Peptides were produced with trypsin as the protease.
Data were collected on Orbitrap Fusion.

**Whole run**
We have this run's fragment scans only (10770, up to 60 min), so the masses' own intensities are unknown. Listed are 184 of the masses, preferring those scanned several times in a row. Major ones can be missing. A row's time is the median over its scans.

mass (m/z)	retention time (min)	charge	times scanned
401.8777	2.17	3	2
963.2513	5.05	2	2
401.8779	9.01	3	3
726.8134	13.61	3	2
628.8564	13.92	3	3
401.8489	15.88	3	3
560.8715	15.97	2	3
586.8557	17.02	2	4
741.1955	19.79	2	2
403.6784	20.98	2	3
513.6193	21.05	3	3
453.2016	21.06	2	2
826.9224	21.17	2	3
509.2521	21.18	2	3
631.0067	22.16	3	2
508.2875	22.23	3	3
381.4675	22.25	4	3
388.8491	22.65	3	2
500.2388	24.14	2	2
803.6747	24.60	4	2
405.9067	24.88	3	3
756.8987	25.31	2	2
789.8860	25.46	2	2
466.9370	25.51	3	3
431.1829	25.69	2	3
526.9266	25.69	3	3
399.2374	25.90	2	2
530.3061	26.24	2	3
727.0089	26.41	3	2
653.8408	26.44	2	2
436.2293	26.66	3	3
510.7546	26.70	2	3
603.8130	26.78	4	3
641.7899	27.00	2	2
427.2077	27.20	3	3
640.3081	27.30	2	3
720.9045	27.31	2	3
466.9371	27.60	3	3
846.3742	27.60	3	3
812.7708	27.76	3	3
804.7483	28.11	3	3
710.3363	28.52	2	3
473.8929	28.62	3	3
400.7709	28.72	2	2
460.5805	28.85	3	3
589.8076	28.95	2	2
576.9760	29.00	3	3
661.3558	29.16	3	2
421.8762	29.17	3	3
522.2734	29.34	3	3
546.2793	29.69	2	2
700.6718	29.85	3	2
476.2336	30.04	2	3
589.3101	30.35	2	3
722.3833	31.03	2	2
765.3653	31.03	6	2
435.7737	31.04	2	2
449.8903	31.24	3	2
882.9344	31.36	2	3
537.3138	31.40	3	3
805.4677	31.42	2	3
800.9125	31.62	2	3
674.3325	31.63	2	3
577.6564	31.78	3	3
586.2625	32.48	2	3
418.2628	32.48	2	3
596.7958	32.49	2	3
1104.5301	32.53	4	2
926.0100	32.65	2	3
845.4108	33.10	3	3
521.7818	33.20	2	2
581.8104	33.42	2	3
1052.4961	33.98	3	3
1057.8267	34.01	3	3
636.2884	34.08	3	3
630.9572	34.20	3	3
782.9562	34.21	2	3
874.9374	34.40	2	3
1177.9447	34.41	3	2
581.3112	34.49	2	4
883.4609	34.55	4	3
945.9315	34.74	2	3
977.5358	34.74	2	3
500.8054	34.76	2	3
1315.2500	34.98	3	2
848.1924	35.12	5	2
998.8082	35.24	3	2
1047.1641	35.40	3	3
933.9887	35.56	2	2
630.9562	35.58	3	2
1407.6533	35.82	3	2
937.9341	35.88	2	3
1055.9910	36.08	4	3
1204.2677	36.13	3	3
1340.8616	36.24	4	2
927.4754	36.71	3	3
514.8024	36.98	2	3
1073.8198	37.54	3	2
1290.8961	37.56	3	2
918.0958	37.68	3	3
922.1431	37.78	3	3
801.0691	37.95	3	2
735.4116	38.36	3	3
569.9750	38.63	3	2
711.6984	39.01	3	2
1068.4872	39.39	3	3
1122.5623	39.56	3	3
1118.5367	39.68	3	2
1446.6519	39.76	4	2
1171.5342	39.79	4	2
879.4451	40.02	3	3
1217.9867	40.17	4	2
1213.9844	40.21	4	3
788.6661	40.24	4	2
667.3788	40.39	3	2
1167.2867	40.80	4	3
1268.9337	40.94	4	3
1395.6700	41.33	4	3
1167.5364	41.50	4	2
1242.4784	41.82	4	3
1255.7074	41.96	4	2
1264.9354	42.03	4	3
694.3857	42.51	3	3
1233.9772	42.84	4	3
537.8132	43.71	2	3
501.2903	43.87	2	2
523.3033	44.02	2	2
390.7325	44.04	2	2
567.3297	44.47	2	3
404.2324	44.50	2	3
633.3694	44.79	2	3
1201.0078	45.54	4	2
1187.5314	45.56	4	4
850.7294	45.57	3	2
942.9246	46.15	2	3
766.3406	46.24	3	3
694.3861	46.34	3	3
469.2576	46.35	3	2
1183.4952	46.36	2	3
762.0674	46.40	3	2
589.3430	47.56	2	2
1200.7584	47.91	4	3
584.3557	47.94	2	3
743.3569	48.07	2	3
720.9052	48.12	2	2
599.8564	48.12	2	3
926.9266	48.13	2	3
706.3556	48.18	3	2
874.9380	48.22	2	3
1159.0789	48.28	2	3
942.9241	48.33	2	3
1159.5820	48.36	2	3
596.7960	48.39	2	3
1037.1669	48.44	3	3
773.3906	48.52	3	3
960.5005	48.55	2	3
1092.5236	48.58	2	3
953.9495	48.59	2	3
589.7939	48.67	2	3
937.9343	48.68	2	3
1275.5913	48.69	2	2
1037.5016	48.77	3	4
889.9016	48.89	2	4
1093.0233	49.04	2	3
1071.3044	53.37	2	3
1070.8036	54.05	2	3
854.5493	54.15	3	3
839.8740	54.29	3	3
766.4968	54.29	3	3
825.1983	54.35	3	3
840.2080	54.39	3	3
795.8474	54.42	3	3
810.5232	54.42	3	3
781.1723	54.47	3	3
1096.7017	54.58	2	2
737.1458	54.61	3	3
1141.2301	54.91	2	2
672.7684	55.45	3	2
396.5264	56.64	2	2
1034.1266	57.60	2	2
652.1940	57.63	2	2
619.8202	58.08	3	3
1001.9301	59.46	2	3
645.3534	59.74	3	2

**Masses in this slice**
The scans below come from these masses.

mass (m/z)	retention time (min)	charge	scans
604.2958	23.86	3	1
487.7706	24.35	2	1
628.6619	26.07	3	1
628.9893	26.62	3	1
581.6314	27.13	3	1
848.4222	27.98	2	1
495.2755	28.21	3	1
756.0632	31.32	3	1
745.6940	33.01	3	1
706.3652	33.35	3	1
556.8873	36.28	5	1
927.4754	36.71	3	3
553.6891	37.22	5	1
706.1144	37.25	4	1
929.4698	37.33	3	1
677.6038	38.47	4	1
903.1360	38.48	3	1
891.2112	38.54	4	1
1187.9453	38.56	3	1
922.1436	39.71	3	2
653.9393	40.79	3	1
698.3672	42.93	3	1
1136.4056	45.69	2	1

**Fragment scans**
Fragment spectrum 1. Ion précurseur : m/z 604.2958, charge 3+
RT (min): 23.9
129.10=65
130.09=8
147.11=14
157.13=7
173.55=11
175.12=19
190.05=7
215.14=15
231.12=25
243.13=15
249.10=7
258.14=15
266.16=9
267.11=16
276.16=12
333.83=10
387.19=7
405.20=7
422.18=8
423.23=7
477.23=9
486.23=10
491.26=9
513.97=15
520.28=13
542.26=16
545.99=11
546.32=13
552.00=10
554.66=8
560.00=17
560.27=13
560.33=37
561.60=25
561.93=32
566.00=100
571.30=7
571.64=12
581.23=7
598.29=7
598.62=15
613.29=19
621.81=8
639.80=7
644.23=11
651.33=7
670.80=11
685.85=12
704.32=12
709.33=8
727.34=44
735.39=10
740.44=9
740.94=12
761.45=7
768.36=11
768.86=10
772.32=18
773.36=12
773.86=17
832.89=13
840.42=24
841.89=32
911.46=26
Matched peaks: 147.11 [y1+ +K], 276.16 [y2+ +E], 405.20 [y3+ +E], 542.26 [y4+ +H], 613.29 [y5+ +A], 727.34 [y6+ +N], 840.42 [y7+ +I], 911.46 [y8+ +A], 520.28 [y9++ +K], 651.33 [y11++ +FD], 773.36 [y13++ +ED], 841.89 [y14++ +H], 561.60 [y14+++], 266.16 [b2+ +KH], 772.32 [b6+], 486.23 [b8++ +KA], 768.36 [b13++], 832.89 [b14++ +E], 129.10 [y1-H2O+], 130.09 [y1-NH3+], 258.14 [y2-H2O+], 387.19 [y3-H2O+], 477.23 [b8-H2O++], 598.29 [p-H2O+++], 598.62 [p-NH3+++], 561.93 [y14+++ isotope], 773.86 [y13++ isotope]
Shortlist:
- KHEDFDKAINAHEEK, 99%

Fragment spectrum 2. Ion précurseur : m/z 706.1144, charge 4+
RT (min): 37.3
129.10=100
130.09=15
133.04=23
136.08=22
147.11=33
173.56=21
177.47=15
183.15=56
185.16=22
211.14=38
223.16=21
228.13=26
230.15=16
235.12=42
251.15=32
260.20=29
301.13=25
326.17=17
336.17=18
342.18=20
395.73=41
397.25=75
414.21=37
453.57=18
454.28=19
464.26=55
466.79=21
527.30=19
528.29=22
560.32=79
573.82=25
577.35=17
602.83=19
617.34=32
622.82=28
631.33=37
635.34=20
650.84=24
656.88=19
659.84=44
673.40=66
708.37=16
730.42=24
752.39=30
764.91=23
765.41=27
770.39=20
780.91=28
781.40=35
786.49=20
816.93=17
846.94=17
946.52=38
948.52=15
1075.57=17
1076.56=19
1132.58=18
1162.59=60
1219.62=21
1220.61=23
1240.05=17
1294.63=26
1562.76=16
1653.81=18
Matched peaks: 147.11 [y1+ +K], 260.20 [y2+ +I], 397.25 [y3+ +H], 560.32 [y4+ +Y], 673.40 [y5+ +L], 786.49 [y6+ +L], 946.52 [y7+ +C[+57.0215]], 1075.57 [y8+ +E], 1162.59 [y9+ +S], 752.39 [y12++ +PLM], 230.15 [b2+ +KT], 464.26 [b4+ +PH], 577.35 [b5+ +L], 395.73 [b7++ +VN], 573.82 [b10++ +LNE], 659.84 [b11++ +D[+57.0215]], 708.37 [b12++ +P], 764.91 [b13++ +L], 129.10 [y1-H2O+], 130.09 [y1-NH3+], 650.84 [b11-H2O++], 183.15 [int PL-CO], 211.14 [int PL], 223.16 [int HL-CO], 228.13 [int NL], 235.12 [int PH], 251.15 [int HL], 301.13 [int YH], 336.17 [int TPH], 342.18 [int PLM], 414.21 [int LYH], 527.30 [int LLYH], 133.04 [Imm-C(cam)], 136.08 [Imm-Y], 765.41 [b13++ isotope], 1076.56 [y8+ isotope]
Shortlist:
- KTPHLVNLNED[+57.0215]PLMSEC[+57.0215]LLYHIK, 60%
- KTPHLVNLNE[+57.0215]DPLMSEC[+57.0215]LLYHIK, 15%

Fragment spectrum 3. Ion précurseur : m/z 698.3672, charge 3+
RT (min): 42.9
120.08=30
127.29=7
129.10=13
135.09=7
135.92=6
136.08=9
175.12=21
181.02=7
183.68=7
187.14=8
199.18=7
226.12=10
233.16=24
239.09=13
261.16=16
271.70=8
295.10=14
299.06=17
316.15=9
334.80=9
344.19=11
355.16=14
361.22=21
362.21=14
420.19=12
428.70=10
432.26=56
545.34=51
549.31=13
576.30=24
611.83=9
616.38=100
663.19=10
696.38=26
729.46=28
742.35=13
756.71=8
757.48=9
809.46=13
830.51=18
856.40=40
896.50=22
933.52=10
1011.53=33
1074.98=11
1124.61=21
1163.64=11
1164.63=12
Matched peaks: 175.12 [y1+ +R], 549.31 [y4+ +NFI], 696.38 [y5+ +F], 809.46 [y6+ +L], 896.50 [y7+ +S], 1011.53 [y8+ +D], 1124.61 [y9+ +L], 742.35 [b7+], 856.40 [b8+ +N], 428.70 [b8++], 420.19 [b8-NH3++], 316.15 [int LDS], 120.08 [Imm-F]
Shortlist:
- C[+57.0215]PKPTSANILDSLFNFIR, 99%

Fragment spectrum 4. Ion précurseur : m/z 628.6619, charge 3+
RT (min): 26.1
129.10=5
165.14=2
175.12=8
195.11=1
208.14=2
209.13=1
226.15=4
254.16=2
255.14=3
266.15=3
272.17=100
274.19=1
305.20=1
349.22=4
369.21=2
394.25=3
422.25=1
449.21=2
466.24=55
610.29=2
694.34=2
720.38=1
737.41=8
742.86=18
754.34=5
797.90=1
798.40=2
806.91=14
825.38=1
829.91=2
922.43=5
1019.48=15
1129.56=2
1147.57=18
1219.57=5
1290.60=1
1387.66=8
Matched peaks: 175.12 [y1+ +R], 272.17 [y2+ +P], 737.41 [y6+], 369.21 [y6++], 829.91 [y16++], 226.15 [b2+ +KP], 1147.57 [b12+], 806.91 [b16++], 254.16 [y2-H2O+], 255.14 [y2-NH3+], 720.38 [y6-NH3+], 208.14 [b2-H2O+], 209.13 [b2-NH3+], 305.20 [b3-H2O+], 1129.56 [b12-H2O+], 797.90 [b16-H2O++], 798.40 [b16-NH3++], 195.11 [int PP], 266.15 [int PPA], 466.24 [int DPPR]
Shortlist:
- KPPAPAGNGELDPPRDPR, 60%

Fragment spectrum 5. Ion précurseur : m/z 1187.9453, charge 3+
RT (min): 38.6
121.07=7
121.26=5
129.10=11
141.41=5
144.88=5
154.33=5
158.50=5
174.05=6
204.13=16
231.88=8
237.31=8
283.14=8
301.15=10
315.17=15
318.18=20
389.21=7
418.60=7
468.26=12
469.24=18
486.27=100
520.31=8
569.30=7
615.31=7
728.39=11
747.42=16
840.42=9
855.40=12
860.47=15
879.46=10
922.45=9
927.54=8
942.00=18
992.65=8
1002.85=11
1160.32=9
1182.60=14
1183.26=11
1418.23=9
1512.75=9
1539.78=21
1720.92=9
Matched peaks: 204.13 [y2+ +GK], 318.18 [y3+ +N], 389.21 [y4+ +A], 486.27 [y5+ +P], 615.31 [y6+ +E], 728.39 [y7+ +L], 520.31 [y10++ +IVV], 747.42 [y14++], 860.47 [y16++ +PE], 942.00 [y17++ +Y], 315.17 [b3+ +LSN], 879.46 [b8+], 840.42 [b14++], 129.10 [y1-H2O+], 301.15 [y3-NH3+], 469.24 [y5-NH3+], 283.14 [int PAN]
Shortlist:
- LSNLNSLHEWEDKLYPEPDKNIVVLEPANGK, 90%

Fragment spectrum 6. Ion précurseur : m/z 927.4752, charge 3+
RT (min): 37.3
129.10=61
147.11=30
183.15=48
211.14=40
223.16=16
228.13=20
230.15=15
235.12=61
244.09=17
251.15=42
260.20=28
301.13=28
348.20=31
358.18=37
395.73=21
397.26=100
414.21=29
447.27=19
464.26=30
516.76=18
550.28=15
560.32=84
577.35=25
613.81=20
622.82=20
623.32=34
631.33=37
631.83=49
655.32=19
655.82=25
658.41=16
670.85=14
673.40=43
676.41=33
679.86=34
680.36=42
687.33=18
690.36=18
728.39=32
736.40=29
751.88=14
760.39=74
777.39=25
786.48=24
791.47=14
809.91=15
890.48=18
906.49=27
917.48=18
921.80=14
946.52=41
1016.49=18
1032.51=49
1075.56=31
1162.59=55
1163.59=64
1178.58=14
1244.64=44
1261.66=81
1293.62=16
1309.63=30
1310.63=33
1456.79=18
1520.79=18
Matched peaks: 147.11 [y1+ +K], 260.20 [y2+ +I], 397.26 [y3+ +H], 560.32 [y4+ +Y], 673.40 [y5+ +L], 786.48 [y6+ +L], 946.52 [y7+ +C[+57.0215]], 1075.56 [y8+ +E], 1162.59 [y9+ +S], 1309.63 [y10+ +M[+15.9949]], 655.32 [y10++], 760.39 [y12++ +PL], 230.15 [b2+ +KT], 464.26 [b4+ +PH], 577.35 [b5+ +L], 676.41 [b6+ +V], 395.73 [b7++ +N], 1261.66 [b11+], 631.33 [b11++], 679.86 [b12++ +P], 736.40 [b13++ +L], 809.91 [b14++ +M[+15.9949]], 129.10 [y1-H2O+], 623.32 [y10-CH4SO++], 728.39 [y12-CH4SO++], 751.88 [y12-NH3++], 658.41 [b6-H2O+], 1244.64 [b11-NH3+], 670.85 [b12-H2O++], 921.80 [p-NH3+++], 183.15 [int PL-CO], 211.14 [int PL], 223.16 [int HL-CO], 228.13 [int NL], 235.12 [int PH], 244.09 [int NE], 251.15 [int HL], 301.13 [int YH], 348.20 [int PHL], 358.18 [int PLM[+15.9949]], 414.21 [int LYH], 447.27 [int PHLV], 631.83 [b11++ isotope], 655.82 [y10++ isotope], 680.36 [b12++ isotope], 1163.59 [y9+ isotope], 1310.63 [y10+ isotope]
Shortlist:
- KTPHLVNLNEDPLM[+15.9949]SEC[+57.0215]LLYHIK, 99%

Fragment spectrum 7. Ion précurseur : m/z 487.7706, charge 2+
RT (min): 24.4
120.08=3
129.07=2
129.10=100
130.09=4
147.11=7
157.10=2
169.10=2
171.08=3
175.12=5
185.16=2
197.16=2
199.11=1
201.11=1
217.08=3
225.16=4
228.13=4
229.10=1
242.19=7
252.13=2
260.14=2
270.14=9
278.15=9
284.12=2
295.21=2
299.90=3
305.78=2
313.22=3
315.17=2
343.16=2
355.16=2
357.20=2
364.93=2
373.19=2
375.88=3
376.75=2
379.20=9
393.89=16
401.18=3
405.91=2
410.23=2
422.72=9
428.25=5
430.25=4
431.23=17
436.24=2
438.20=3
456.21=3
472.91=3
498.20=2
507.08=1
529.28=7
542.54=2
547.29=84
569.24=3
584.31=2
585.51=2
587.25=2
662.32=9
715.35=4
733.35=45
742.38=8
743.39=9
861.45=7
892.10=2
Matched peaks: 147.11 [y1+ +K], 278.15 [y2+ +M], 379.20 [y3+ +T], 547.29 [y5+ +PA], 662.32 [y6+ +D], 733.35 [y7+ +A], 861.45 [y8+ +K], 431.23 [y8++], 242.19 [b2+ +LK], 313.22 [b3+ +A], 428.25 [b4+ +D], 129.10 [y1-H2O+], 130.09 [y1-NH3+], 260.14 [y2-H2O+], 529.28 [y5-H2O+], 715.35 [y7-H2O+], 422.72 [y8-NH3++], 225.16 [b2-NH3+], 295.21 [b3-H2O+], 169.10 [int PA], 252.13 [int PAT-H2O], 270.14 [int PAT], 284.12 [int ADP], 315.17 [int KAD], 355.16 [int ADPA], 401.18 [int PATM]
Shortlist:
- LKADPATMK, 99%

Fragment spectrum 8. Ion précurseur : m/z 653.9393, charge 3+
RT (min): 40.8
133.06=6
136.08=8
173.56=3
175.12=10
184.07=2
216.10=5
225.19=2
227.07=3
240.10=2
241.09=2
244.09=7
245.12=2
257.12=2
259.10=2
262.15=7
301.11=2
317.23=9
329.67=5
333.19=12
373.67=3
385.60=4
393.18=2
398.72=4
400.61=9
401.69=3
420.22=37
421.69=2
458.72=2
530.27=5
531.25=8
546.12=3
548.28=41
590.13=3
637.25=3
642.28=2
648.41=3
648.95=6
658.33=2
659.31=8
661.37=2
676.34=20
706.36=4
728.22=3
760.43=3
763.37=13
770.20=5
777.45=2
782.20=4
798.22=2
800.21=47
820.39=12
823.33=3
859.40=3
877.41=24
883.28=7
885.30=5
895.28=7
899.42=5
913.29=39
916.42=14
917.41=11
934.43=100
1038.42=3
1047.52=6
Matched peaks: 175.12 [y1+ +R], 262.15 [y2+ +S], 333.19 [y3+ +A], 420.22 [y4+ +S], 548.28 [y5+ +Q], 676.34 [y6+ +Q], 763.37 [y7+ +S], 820.39 [y8+ +G], 877.41 [y9+ +G], 934.43 [y10+ +G], 1047.52 [y11+ +I], 244.09 [b2+ +DQ], 301.11 [b3+ +G], 800.21 [b7+], 913.29 [b8+ +L], 245.12 [y2-NH3+], 530.27 [y5-H2O+], 531.25 [y5-NH3+], 658.33 [y6-H2O+], 659.31 [y6-NH3+], 329.67 [y6-H2O++], 373.67 [y7-NH3++], 401.69 [y8-H2O++], 859.40 [y9-H2O+], 916.42 [y10-H2O+], 917.41 [y10-NH3+], 458.72 [y10-H2O++], 227.07 [b2-NH3+], 782.20 [b7-H2O+], 895.28 [b8-H2O+], 216.10 [a2+], 885.30 [a8+], 257.12 [int QQ], 259.10 [int GGGS]
Shortlist:
- DQGSMLDLIGGGSQQSASR with an iron(III) ion in place of three protons (+52.911 Da) (unlocalised), 90%

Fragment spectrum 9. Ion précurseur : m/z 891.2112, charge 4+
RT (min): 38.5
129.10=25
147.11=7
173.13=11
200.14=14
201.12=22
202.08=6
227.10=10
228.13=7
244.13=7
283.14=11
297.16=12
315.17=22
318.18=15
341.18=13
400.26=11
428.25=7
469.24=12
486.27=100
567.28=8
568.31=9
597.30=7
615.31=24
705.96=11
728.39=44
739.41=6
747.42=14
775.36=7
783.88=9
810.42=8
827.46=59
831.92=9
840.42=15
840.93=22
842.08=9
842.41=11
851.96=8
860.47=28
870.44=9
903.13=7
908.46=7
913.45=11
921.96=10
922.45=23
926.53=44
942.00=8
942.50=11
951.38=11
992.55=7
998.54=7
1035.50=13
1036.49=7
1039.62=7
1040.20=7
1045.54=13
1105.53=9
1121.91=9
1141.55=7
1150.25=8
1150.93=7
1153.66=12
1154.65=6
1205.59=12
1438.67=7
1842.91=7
Same neutral mass as scan 5, in a different charge state and at about the same time. The peaks in common include that scan's b14++, y3+, y5+, y6+, y7+, y14++, y16++ and y17++.
Matched peaks: 147.11 [y1+ +K], 318.18 [y3+ +NG], 486.27 [y5+ +PA], 615.31 [y6+ +E], 728.39 [y7+ +L], 827.46 [y8+ +V], 926.53 [y9+ +V], 1039.62 [y10+ +I], 1153.66 [y11+ +N], 747.42 [y14++ +PDK], 860.47 [y16++ +PE], 942.00 [y17++ +Y], 998.54 [y18++ +L], 1045.54 [y27+++], 1150.25 [y30+++ +SNL], 201.12 [b2+ +LS], 315.17 [b3+ +N], 428.25 [b4+ +L], 1438.67 [b12+], 783.88 [b13++ +K], 840.42 [b14++ +L], 1842.91 [b15+ +Y], 921.96 [b15++], 129.10 [y1-H2O+], 469.24 [y5-NH3+], 597.30 [y6-H2O+], 851.96 [y16-NH3++], 297.16 [b3-H2O+], 775.36 [b13-NH3++], 831.92 [b14-NH3++], 913.45 [b15-NH3++], 173.13 [a2+], 400.26 [a4+], 200.14 [int NL-CO], 202.08 [int SN], 227.10 [int PE], 228.13 [int NL], 244.13 [int DK], 283.14 [int PAN], 341.18 [int PDK], 567.28 [int PEPDK], 568.31 [int PDKNI], 840.93 [b14++ isotope], 942.50 [y17++ isotope]
Shortlist:
- LSNLNSLHEWEDKLYPEPDKNIVVLEPANGK, 99%

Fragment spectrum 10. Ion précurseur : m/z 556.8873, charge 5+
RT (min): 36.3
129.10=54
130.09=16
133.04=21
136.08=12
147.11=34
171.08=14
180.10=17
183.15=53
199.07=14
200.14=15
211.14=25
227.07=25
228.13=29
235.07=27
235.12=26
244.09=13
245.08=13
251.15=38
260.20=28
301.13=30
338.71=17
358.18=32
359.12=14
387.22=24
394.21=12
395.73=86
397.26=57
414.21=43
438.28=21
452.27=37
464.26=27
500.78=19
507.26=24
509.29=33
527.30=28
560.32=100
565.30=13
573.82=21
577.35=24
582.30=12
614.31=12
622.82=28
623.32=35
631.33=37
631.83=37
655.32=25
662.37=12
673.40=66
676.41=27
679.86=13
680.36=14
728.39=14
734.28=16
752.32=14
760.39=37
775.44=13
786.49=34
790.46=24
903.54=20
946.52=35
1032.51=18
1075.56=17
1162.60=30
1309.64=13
Same neutral mass as scan 6, at another charge. The peaks in common include that scan's y5+, y6+, y7+, y8+, y9+, y10+, y10++ and y12++.
Matched peaks: 147.11 [y1+ +K], 260.20 [y2+ +I], 397.26 [y3+ +H], 560.32 [y4+ +Y], 673.40 [y5+ +L], 786.49 [y6+ +L], 946.52 [y7+ +C[+57.0215]], 1075.56 [y8+ +E], 1162.60 [y9+ +S], 1309.64 [y10+ +M[+15.9949]], 655.32 [y10++], 760.39 [y12++ +PL], 507.26 [y12+++], 464.26 [b4+], 577.35 [b5+ +L], 676.41 [b6+ +V], 338.71 [b6++], 790.46 [b7+ +N], 395.73 [b7++], 903.54 [b8+ +L], 452.27 [b8++], 509.29 [b9++ +N], 573.82 [b10++ +E], 631.33 [b11++ +D], 679.86 [b12++ +P], 129.10 [y1-H2O+], 130.09 [y1-NH3+], 623.32 [y10-CH4SO++], 728.39 [y12-CH4SO++], 387.22 [b7-NH3++], 500.78 [b9-NH3++], 565.30 [b10-NH3++], 622.82 [b11-NH3++], 183.15 [int PL-CO], 200.14 [int NL-CO], 211.14 [int PL], 227.07 [int ED-H2O], 228.13 [int NL], 235.07 [int M[+15.9949]S], 235.12 [int PH], 244.09 [int NE], 245.08 [int ED], 251.15 [int HL], 301.13 [int YH], 358.18 [int PLM[+15.9949]], 359.12 [int NED], 414.21 [int LYH], 527.30 [int LLYH], 734.28 [int PLM[+15.9949]SEC[+57.0215]], 133.04 [Imm-C(cam)], 136.08 [Imm-Y], 631.83 [b11++ isotope], 680.36 [b12++ isotope]
Shortlist:
- KTPHLVNLNEDPLM[+15.9949]SEC[+57.0215]LLYHIK, 99%

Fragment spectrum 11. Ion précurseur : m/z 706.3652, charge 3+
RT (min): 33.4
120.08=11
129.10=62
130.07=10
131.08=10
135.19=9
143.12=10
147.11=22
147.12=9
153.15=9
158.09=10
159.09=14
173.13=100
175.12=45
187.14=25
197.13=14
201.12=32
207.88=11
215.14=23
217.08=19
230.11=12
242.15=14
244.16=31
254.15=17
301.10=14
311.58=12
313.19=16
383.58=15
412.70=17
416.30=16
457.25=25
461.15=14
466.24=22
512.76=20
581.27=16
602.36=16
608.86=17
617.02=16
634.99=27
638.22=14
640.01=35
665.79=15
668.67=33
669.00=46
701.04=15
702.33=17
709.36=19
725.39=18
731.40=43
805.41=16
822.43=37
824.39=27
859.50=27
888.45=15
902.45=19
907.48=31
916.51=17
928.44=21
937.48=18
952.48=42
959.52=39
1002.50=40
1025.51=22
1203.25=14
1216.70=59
Matched peaks: 175.12 [y1+ +R], 466.24 [y3+ +YQ], 581.27 [y4+ +D], 709.36 [y5+ +K], 824.39 [y6+ +D], 412.70 [y6++], 937.48 [y7+ +L], 512.76 [y8++ +S], 725.39 [y13++], 822.43 [y15++ +GH], 634.99 [y18+++ +GAM], 1002.50 [y19++ +T], 668.67 [y19+++], 215.14 [b2+ +IT], 158.09 [y1-NH3+], 197.13 [b2-H2O+], 254.15 [b3-H2O+], 187.14 [a2+], 244.16 [a3+], 230.11 [int TGA], 242.15 [int GLA], 313.19 [int GLAA], 669.00 [y19+++ isotope]
Shortlist:
- ITGAMGHGLAALSLDKDYQR, 99%

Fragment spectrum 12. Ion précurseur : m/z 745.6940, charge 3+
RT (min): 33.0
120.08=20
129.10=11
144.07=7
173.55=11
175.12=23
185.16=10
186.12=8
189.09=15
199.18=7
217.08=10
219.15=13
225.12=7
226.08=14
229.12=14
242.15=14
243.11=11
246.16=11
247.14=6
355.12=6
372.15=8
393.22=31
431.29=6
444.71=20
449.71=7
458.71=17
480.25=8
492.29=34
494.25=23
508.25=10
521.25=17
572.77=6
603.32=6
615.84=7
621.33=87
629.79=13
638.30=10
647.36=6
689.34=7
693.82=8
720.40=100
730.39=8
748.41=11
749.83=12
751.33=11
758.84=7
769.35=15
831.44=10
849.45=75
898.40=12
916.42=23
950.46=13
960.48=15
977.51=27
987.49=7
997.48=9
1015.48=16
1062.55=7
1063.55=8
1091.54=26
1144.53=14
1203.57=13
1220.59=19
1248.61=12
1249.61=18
Matched peaks: 175.12 [y1+ +R], 246.16 [y2+ +A], 393.22 [y3+ +F], 492.29 [y4+ +V], 621.33 [y5+ +E], 720.40 [y6+ +V], 849.45 [y7+ +E], 977.51 [y8+ +Q], 1091.54 [y9+ +N], 1220.59 [y10+ +E], 217.08 [b2+ +DT], 769.35 [b7+], 916.42 [b8+ +F], 458.71 [b8++], 1015.48 [b9+ +V], 508.25 [b9++], 1144.53 [b10+ +E], 572.77 [b10++], 629.79 [b11++ +N], 693.82 [b12++ +Q], 603.32 [y5-H2O+], 831.44 [y7-H2O+], 960.48 [y8-NH3+], 480.25 [y8-H2O++], 1203.57 [y10-NH3+], 521.25 [b5-H2O+], 751.33 [b7-H2O+], 898.40 [b8-H2O+], 449.71 [b8-H2O++], 997.48 [b9-H2O+], 749.83 [b13-NH3++], 189.09 [a2+], 987.49 [a9+], 186.12 [int GK], 219.15 [int FV-CO], 229.12 [int VE], 243.11 [int NQ], 247.14 [int FV], 372.15 [int ENQ], 120.08 [Imm-F]
Shortlist:
- DTGKHTEFVENQEVEVFAR, 99%

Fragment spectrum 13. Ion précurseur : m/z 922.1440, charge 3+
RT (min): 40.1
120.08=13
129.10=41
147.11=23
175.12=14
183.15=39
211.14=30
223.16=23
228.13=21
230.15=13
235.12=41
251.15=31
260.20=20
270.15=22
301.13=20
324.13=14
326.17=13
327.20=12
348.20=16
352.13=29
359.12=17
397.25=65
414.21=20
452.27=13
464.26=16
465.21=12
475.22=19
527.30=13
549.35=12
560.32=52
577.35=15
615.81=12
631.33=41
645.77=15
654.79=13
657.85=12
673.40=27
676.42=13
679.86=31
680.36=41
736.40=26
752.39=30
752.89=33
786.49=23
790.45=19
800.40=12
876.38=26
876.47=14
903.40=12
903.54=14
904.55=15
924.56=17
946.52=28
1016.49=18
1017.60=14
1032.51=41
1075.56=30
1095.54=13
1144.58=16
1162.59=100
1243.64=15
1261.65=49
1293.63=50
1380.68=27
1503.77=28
Against scan 10, the neutral mass is about 15.99 Da lighter. The peaks in common include scan 10's y1+, y2+, y3+, y4+, y5+, y7+, y8+ and y9+. Shifted by that mass, divided by the ion's charge: that scan's y10+ to 1293.63, y12++ to 752.39.
Matched peaks: 147.11 [y1+ +K], 260.20 [y2+ +I], 397.25 [y3+ +H], 560.32 [y4+ +Y], 673.40 [y5+ +L], 946.52 [y7+ +C[+57.0215]L], 1075.56 [y8+ +E], 1162.59 [y9+ +S], 1293.63 [y10+ +M], 1503.77 [y12+ +PL], 752.39 [y12++], 230.15 [b2+ +KT], 327.20 [b3+ +P], 464.26 [b4+ +H], 577.35 [b5+ +L], 676.42 [b6+ +V], 790.45 [b7+ +N], 903.54 [b8+ +L], 452.27 [b8++], 1261.65 [b11+ +NED], 631.33 [b11++], 679.86 [b12++ +P], 736.40 [b13++ +L], 129.10 [y1-H2O+], 1144.58 [y9-H2O+], 1243.64 [b11-H2O+], 549.35 [a5+], 183.15 [int PL-CO], 211.14 [int PL], 223.16 [int HL-CO], 228.13 [int NL], 235.12 [int PH], 251.15 [int HL], 301.13 [int YH], 326.17 [int DPL], 348.20 [int PHL], 359.12 [int NED], 414.21 [int LYH], 527.30 [int LLYH], 680.36 [b12++ isotope], 752.89 [y12++ isotope], 904.55 [b8+ isotope]
Shortlist:
- KTPHLVNLNEDPLMSEC[+57.0215]LLYHIK, 99%

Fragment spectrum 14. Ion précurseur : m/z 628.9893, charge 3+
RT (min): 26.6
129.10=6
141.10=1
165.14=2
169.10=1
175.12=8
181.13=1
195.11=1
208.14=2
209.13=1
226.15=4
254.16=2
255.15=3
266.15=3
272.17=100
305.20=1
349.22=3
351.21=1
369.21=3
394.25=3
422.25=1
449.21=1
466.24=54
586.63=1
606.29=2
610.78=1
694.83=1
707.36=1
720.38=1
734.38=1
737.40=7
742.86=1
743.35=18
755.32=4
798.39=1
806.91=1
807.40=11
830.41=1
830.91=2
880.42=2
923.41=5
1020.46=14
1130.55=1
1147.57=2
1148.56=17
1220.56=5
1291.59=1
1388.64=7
Matched peaks: 175.12 [y1+ +R], 272.17 [y2+ +P], 737.40 [y6+], 369.21 [y6++], 830.41 [y16++], 226.15 [b2+ +KP], 734.38 [b8+], 1148.56 [b12+], 807.40 [b16++], 254.16 [y2-H2O+], 255.15 [y2-NH3+], 720.38 [y6-NH3+], 208.14 [b2-H2O+], 209.13 [b2-NH3+], 305.20 [b3-H2O+], 1130.55 [b12-H2O+], 798.39 [b16-H2O++], 141.10 [int PA-CO], 169.10 [int PA], 195.11 [int PP], 266.15 [int PPA], 351.21 [int PPR], 466.24 [int DPPR], 830.91 [y16++ isotope]
Shortlist:
- KPPAPAGN[+0.9840]GELDPPRDPR, 75%

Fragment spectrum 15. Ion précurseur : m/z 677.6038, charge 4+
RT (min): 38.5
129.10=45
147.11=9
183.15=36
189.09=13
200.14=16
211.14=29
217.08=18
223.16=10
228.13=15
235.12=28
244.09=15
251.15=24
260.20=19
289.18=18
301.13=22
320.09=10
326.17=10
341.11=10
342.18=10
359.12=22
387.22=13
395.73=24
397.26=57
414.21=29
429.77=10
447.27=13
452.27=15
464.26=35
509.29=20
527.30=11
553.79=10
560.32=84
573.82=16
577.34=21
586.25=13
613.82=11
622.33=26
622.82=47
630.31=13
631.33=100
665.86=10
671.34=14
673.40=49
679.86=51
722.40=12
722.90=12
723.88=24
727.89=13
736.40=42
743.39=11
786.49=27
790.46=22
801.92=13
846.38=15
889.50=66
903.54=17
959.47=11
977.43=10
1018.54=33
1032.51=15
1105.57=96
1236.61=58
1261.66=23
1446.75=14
Relative to scan 13, this peptide measures about 57.02 Da lighter. Shared peaks include scan 13's b11++, b12++, b13++, y1+, y2+, y3+, y4+ and y5+. Moved by the same mass: that scan's y7+ to 889.50, y8+ to 1018.54, y9+ to 1105.57, y10+ to 1236.61, y12+ to 1446.75.
Matched peaks: 147.11 [y1+ +K], 260.20 [y2+ +I], 397.26 [y3+ +H], 560.32 [y4+ +Y], 673.40 [y5+ +L], 786.49 [y6+ +L], 889.50 [y7+ +C], 1018.54 [y8+ +E], 1105.57 [y9+ +S], 1236.61 [y10+ +M], 1446.75 [y12+ +PL], 723.88 [y12++], 464.26 [b4+], 577.34 [b5+ +L], 289.18 [b5++], 790.46 [b7+ +VN], 395.73 [b7++], 903.54 [b8+ +L], 452.27 [b8++], 509.29 [b9++ +N], 573.82 [b10++ +E], 1261.66 [b11+ +D], 631.33 [b11++], 679.86 [b12++ +P], 736.40 [b13++ +L], 801.92 [b14++ +M], 129.10 [y1-H2O+], 387.22 [b7-NH3++], 622.33 [b11-H2O++], 622.82 [b11-NH3++], 671.34 [b12-NH3++], 727.89 [b13-NH3++], 183.15 [int PL-CO], 189.09 [int SE-CO], 200.14 [int NL-CO], 211.14 [int PL], 217.08 [int SE], 223.16 [int HL-CO], 228.13 [int NL], 235.12 [int PH], 244.09 [int NE], 251.15 [int HL], 301.13 [int YH], 320.09 [int SEC], 326.17 [int DPL], 341.11 [int NED-H2O], 342.18 [int PLM], 359.12 [int NED], 414.21 [int LYH], 447.27 [int PHLV], 527.30 [int LLYH]
Shortlist:
- KTPHLVNLNEDPLMSECLLYHIK, 99%

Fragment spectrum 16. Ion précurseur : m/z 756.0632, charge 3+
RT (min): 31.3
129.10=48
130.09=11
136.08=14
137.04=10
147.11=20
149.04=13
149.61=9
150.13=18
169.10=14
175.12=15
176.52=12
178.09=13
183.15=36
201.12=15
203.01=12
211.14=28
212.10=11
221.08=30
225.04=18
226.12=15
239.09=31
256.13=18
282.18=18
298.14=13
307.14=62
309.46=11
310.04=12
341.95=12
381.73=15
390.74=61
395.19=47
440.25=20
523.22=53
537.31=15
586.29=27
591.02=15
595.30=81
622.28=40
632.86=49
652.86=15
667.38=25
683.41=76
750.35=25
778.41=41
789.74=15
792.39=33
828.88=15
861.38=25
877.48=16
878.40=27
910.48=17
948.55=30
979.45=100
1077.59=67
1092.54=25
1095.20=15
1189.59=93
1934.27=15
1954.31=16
Matched peaks: 147.11 [y1+ +K], 307.14 [y2+ +C[+57.0215]], 523.22 [y4+ +SE], 622.28 [y5+ +V], 750.35 [y6+ +Q], 878.40 [y7+ +Q], 979.45 [y8+ +T], 1092.54 [y9+ +L], 1189.59 [y10+ +P], 595.30 [y10++], 792.39 [y14++], 201.12 [b2+ +LS], 683.41 [b7+], 390.74 [b8++ +P], 948.55 [b10+ +PA], 1077.59 [b11+ +E], 129.10 [y1-H2O+], 130.09 [y1-NH3+], 861.38 [y7-NH3+], 586.29 [y10-H2O++], 282.18 [b3-H2O+], 381.73 [b8-H2O++], 169.10 [int AP], 183.15 [int PL-CO], 211.14 [int PL], 256.13 [int PSA], 298.14 [int PAE], 395.19 [int PPAE], 440.25 [int PLTQ], 667.38 [int PLTQQV]
Shortlist:
- LSVKPSAPPAEPLTQQVSEC[+57.0215]K, 99%

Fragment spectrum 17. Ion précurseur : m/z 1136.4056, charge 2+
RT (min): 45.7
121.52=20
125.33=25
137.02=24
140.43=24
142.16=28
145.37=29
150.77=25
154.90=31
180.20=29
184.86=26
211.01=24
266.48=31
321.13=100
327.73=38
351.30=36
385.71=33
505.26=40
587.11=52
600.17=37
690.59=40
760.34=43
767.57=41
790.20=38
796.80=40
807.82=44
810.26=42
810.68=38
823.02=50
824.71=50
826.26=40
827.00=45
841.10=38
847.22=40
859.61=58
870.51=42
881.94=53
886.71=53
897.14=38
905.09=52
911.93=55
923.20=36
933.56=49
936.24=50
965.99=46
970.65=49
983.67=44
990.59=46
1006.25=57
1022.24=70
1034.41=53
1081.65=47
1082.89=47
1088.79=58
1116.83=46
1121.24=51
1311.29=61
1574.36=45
Matched peaks: none
Shortlist: no peptide assigned

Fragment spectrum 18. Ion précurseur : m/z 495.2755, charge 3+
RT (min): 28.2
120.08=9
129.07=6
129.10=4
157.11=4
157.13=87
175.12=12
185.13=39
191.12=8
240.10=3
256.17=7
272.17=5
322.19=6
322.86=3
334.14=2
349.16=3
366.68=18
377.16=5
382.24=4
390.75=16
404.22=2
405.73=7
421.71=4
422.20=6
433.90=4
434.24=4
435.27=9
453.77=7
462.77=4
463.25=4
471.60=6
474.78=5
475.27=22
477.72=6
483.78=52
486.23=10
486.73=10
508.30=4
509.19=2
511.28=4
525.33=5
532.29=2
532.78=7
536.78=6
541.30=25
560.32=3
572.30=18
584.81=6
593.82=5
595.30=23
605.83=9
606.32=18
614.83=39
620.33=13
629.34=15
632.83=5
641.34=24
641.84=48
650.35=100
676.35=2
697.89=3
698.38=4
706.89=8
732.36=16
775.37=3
Matched peaks: 175.12 [y1+ +R], 272.17 [y2+ +P], 525.33 [y4+ +PR], 390.75 [y6++ +VR], 483.78 [y8++ +GE], 541.30 [y9++ +N[+0.9840]], 614.83 [y10++ +F], 650.35 [y11++ +A], 433.90 [y11+++], 706.89 [y12++ +L], 471.60 [y12+++], 185.13 [b2+ +AL], 256.17 [b3+ +A], 157.11 [y1-H2O+], 508.30 [y4-NH3+], 382.24 [y6-NH3++], 474.78 [y8-H2O++], 475.27 [y8-NH3++], 532.29 [y9-H2O++], 532.78 [y9-NH3++], 605.83 [y10-H2O++], 606.32 [y10-NH3++], 641.34 [y11-H2O++], 641.84 [y11-NH3++], 697.89 [y12-H2O++], 698.38 [y12-NH3++], 157.13 [a2+], 334.14 [int AFN[+0.9840]], 120.08 [Imm-F], 434.24 [y11+++ isotope]
Shortlist:
- ALAFN[+0.9840]GEVRPRPR, 99%

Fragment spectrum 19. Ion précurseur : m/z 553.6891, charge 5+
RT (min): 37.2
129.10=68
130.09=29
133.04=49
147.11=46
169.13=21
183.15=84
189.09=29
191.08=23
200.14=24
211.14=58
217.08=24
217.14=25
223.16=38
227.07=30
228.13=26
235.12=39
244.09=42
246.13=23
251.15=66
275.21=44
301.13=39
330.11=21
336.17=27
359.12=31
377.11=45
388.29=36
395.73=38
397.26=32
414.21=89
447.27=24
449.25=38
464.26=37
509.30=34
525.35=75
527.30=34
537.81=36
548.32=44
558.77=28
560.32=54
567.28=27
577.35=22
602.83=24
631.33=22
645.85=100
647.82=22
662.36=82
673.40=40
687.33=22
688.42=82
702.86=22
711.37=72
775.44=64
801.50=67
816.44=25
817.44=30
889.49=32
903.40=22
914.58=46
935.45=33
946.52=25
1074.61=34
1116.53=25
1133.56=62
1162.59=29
Matched peaks: none
Shortlist: no peptide assigned

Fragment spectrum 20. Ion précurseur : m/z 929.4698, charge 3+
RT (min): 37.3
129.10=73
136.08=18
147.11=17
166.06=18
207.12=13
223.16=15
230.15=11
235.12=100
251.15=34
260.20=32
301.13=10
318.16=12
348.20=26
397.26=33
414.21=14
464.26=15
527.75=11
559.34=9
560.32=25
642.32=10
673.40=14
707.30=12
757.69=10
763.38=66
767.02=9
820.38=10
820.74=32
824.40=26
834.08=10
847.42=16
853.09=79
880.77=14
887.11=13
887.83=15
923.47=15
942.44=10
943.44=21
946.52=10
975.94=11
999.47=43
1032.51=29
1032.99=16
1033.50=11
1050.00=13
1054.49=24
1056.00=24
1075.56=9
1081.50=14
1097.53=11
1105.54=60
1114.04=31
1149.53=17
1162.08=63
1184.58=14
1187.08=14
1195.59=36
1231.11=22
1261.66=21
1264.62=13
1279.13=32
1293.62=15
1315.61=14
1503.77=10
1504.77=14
Relative to scan 13, this peptide measures about 21.98 Da heavier. Recurring here: scan 13's y2+, y3+, y4+, y5+, y7+, y8+, y10+ and y12+. Moved by the same mass, divided by the ion's charge: scan 13's b11++ to 642.32.
Matched peaks: 147.11 [y1+ +K], 260.20 [y2+ +I], 397.26 [y3+ +H], 560.32 [y4+ +Y], 673.40 [y5+ +L], 946.52 [y7+ +C[+57.0215]L], 1075.56 [y8+ +E], 1293.62 [y10+ +MS], 1503.77 [y12+ +PL], 942.44 [y15++ +NE[+21.9819]D], 1056.00 [y17++ +NL], 1105.54 [y18++ +V], 1162.08 [y19++ +L], 820.74 [y20+++ +H], 1279.13 [y21++ +P], 853.09 [y21+++], 230.15 [b2+ +KT], 464.26 [b4+ +PH], 642.32 [b11++], 1114.04 [b19++], 1195.59 [b20++ +Y], 129.10 [y1-H2O+], 559.34 [b5-H2O+], 847.42 [b15-H2O++], 1187.08 [b20-NH3++], 923.47 [p-H2O+++], 348.20 [int PHL], 414.21 [int LYH], 136.08 [Imm-Y], 1504.77 [y12+ isotope]
Shortlist:
- KTPHLVNLNEDPLMSEC[+57.0215]LLYHIK with a sodium ion in place of a proton (+21.982 Da); the site is not settled, 90%

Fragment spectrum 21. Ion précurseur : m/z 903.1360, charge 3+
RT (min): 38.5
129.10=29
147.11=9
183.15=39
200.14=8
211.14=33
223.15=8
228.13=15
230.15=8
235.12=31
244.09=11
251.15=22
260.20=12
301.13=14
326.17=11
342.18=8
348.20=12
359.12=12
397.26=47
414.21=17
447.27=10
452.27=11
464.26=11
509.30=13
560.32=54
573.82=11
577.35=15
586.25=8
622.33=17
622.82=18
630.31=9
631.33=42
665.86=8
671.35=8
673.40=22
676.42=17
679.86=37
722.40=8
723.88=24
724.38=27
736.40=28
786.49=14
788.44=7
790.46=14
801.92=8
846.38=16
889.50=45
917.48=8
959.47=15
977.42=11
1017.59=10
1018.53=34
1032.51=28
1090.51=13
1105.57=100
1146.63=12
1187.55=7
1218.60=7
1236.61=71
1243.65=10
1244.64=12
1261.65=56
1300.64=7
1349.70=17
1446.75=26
The same neutral mass as scan 15, in a different charge state and at about the same time. Shared peaks include that scan's y5+, y6+, y7+, y8+, y9+, y10+, y12+ and y12++.
Matched peaks: 147.11 [y1+ +K], 260.20 [y2+ +I], 397.26 [y3+ +H], 560.32 [y4+ +Y], 673.40 [y5+ +L], 786.49 [y6+ +L], 889.50 [y7+ +C], 1018.53 [y8+ +E], 1105.57 [y9+ +S], 1236.61 [y10+ +M], 1349.70 [y11+ +L], 1446.75 [y12+ +P], 723.88 [y12++], 230.15 [b2+ +KT], 464.26 [b4+ +PH], 577.35 [b5+ +L], 676.42 [b6+ +V], 790.46 [b7+ +N], 452.27 [b8++ +L], 509.30 [b9++ +N], 1146.63 [b10+ +E], 573.82 [b10++], 1261.65 [b11+ +D], 631.33 [b11++], 679.86 [b12++ +P], 736.40 [b13++ +L], 801.92 [b14++ +M], 129.10 [y1-H2O+], 1218.60 [y10-H2O+], 1243.65 [b11-H2O+], 622.33 [b11-H2O++], 622.82 [b11-NH3++], 671.35 [b12-NH3++], 183.15 [int PL-CO], 200.14 [int NL-CO], 211.14 [int PL], 223.15 [int HL-CO], 228.13 [int NL], 235.12 [int PH], 244.09 [int NE], 251.15 [int HL], 301.13 [int YH], 326.17 [int DPL], 342.18 [int PLM], 348.20 [int PHL], 359.12 [int NED], 414.21 [int LYH], 447.27 [int PHLV], 724.38 [y12++ isotope]
Shortlist:
- KTPHLVNLNEDPLMSECLLYHIK, 99%

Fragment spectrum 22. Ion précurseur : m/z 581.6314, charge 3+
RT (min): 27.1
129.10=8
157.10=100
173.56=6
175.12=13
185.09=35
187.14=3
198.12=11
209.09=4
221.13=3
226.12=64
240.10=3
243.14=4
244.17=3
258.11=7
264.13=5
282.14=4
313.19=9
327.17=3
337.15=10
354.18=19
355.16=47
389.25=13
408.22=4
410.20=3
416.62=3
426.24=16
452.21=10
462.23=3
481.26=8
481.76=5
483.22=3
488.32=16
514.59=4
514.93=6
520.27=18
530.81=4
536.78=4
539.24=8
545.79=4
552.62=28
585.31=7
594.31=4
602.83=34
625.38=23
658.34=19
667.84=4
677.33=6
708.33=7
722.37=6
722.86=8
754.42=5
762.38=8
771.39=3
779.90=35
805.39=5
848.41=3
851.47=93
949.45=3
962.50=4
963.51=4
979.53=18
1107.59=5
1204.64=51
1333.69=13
Matched peaks: 175.12 [y1+ +R], 389.25 [y3+ +TI], 488.32 [y4+ +V], 625.38 [y5+ +H], 313.19 [y5++], 754.42 [y6+ +E], 851.47 [y7+ +P], 426.24 [y7++], 979.53 [y8+ +Q], 1107.59 [y9+ +Q], 1204.64 [y10+ +P], 602.83 [y10++], 1333.69 [y11+ +E], 779.90 [y13++ +PQ], 520.27 [y13+++], 552.62 [y14+++ +P], 185.09 [b2+ +SP], 282.14 [b3+ +P], 410.20 [b4+ +Q], 539.24 [b5+ +E], 962.50 [y8-NH3+], 481.26 [y8-H2O++], 481.76 [y8-NH3++], 545.79 [y9-NH3++], 594.31 [y10-NH3++], 658.34 [y11-H2O++], 722.37 [y12-H2O++], 722.86 [y12-NH3++], 771.39 [y13-NH3++], 264.13 [b3-H2O+], 157.10 [a2+], 198.12 [int PQ-CO], 226.12 [int PQ], 240.10 [int QE-H2O], 258.11 [int QE], 337.15 [int PQE-H2O], 354.18 [int PQQ], 355.16 [int PQE], 452.21 [int PPQE], 483.22 [int QEPQ], 677.33 [int PPQEPQ], 708.33 [int PQEPQQ], 963.51 [y8-NH3+ isotope]
Shortlist:
- SPPQEPQQPEHVTIR, 99%

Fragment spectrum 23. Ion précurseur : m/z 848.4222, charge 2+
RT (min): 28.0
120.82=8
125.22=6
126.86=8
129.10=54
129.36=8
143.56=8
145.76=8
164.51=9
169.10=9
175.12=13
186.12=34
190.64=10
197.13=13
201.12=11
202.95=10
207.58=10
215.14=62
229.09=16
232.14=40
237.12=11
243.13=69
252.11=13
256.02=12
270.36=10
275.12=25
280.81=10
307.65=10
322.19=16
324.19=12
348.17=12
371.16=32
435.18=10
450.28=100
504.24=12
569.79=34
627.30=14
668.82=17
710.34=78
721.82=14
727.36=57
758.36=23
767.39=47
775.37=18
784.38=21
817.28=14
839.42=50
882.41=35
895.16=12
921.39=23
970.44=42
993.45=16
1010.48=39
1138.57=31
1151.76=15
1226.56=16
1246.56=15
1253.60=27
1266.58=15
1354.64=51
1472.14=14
Matched peaks: 450.28 [y3+ +FRK], 767.39 [y6+ +AMD], 882.41 [y7+ +D], 1010.48 [y8+ +Q], 1138.57 [y9+ +K], 569.79 [y9++], 1253.60 [y10+ +D], 627.30 [y10++], 1354.64 [y11+ +T], 727.36 [y12++ +V], 243.13 [b2+ +EI], 1246.56 [b11+], 775.37 [b13++ +FR], 129.10 [y1-H2O+], 993.45 [y8-NH3+], 668.82 [y11-H2O++], 324.19 [b3-H2O+], 215.14 [a2+], 839.42 [p-H2O++], 201.12 [int VT]
Shortlist:
- EIVTDKQDAMDFRK, 99%

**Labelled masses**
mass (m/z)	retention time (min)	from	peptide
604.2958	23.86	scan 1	KHEDFDKAINAHEEK
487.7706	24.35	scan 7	LKADPATMK
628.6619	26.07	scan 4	KPPAPAGNGELDPPRDPR (uncertain)
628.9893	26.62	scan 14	KPPAPAGN[+0.9840]GELDPPRDPR (uncertain)
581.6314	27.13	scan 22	SPPQEPQQPEHVTIR
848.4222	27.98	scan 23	EIVTDKQDAMDFRK
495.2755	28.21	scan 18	ALAFN[+0.9840]GEVRPRPR
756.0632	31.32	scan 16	LSVKPSAPPAEPLTQQVSEC[+57.0215]K
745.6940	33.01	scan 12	DTGKHTEFVENQEVEVFAR
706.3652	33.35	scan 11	ITGAMGHGLAALSLDKDYQR
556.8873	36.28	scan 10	KTPHLVNLNEDPLM[+15.9949]SEC[+57.0215]LLYHIK
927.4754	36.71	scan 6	KTPHLVNLNEDPLM[+15.9949]SEC[+57.0215]LLYHIK
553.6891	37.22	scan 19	unknown
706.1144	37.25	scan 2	KTPHLVNLNED[+57.0215]PLMSEC[+57.0215]LLYHIK (uncertain)
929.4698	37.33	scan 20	KTPHLVNLNEDPLMSEC[+57.0215]LLYHIK with a sodium ion in place of a proton (+21.982 Da) (unlocalised)
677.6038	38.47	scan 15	KTPHLVNLNEDPLMSECLLYHIK
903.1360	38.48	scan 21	KTPHLVNLNEDPLMSECLLYHIK
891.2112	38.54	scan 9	LSNLNSLHEWEDKLYPEPDKNIVVLEPANGK
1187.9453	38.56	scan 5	LSNLNSLHEWEDKLYPEPDKNIVVLEPANGK
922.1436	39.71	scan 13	KTPHLVNLNEDPLMSEC[+57.0215]LLYHIK
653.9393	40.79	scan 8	DQGSMLDLIGGGSQQSASR and an iron(III) ion in place of three protons (+52.911 Da), position not fixed by the fragments
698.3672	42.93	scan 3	C[+57.0215]PKPTSANILDSLFNFIR
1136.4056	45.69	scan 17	unknown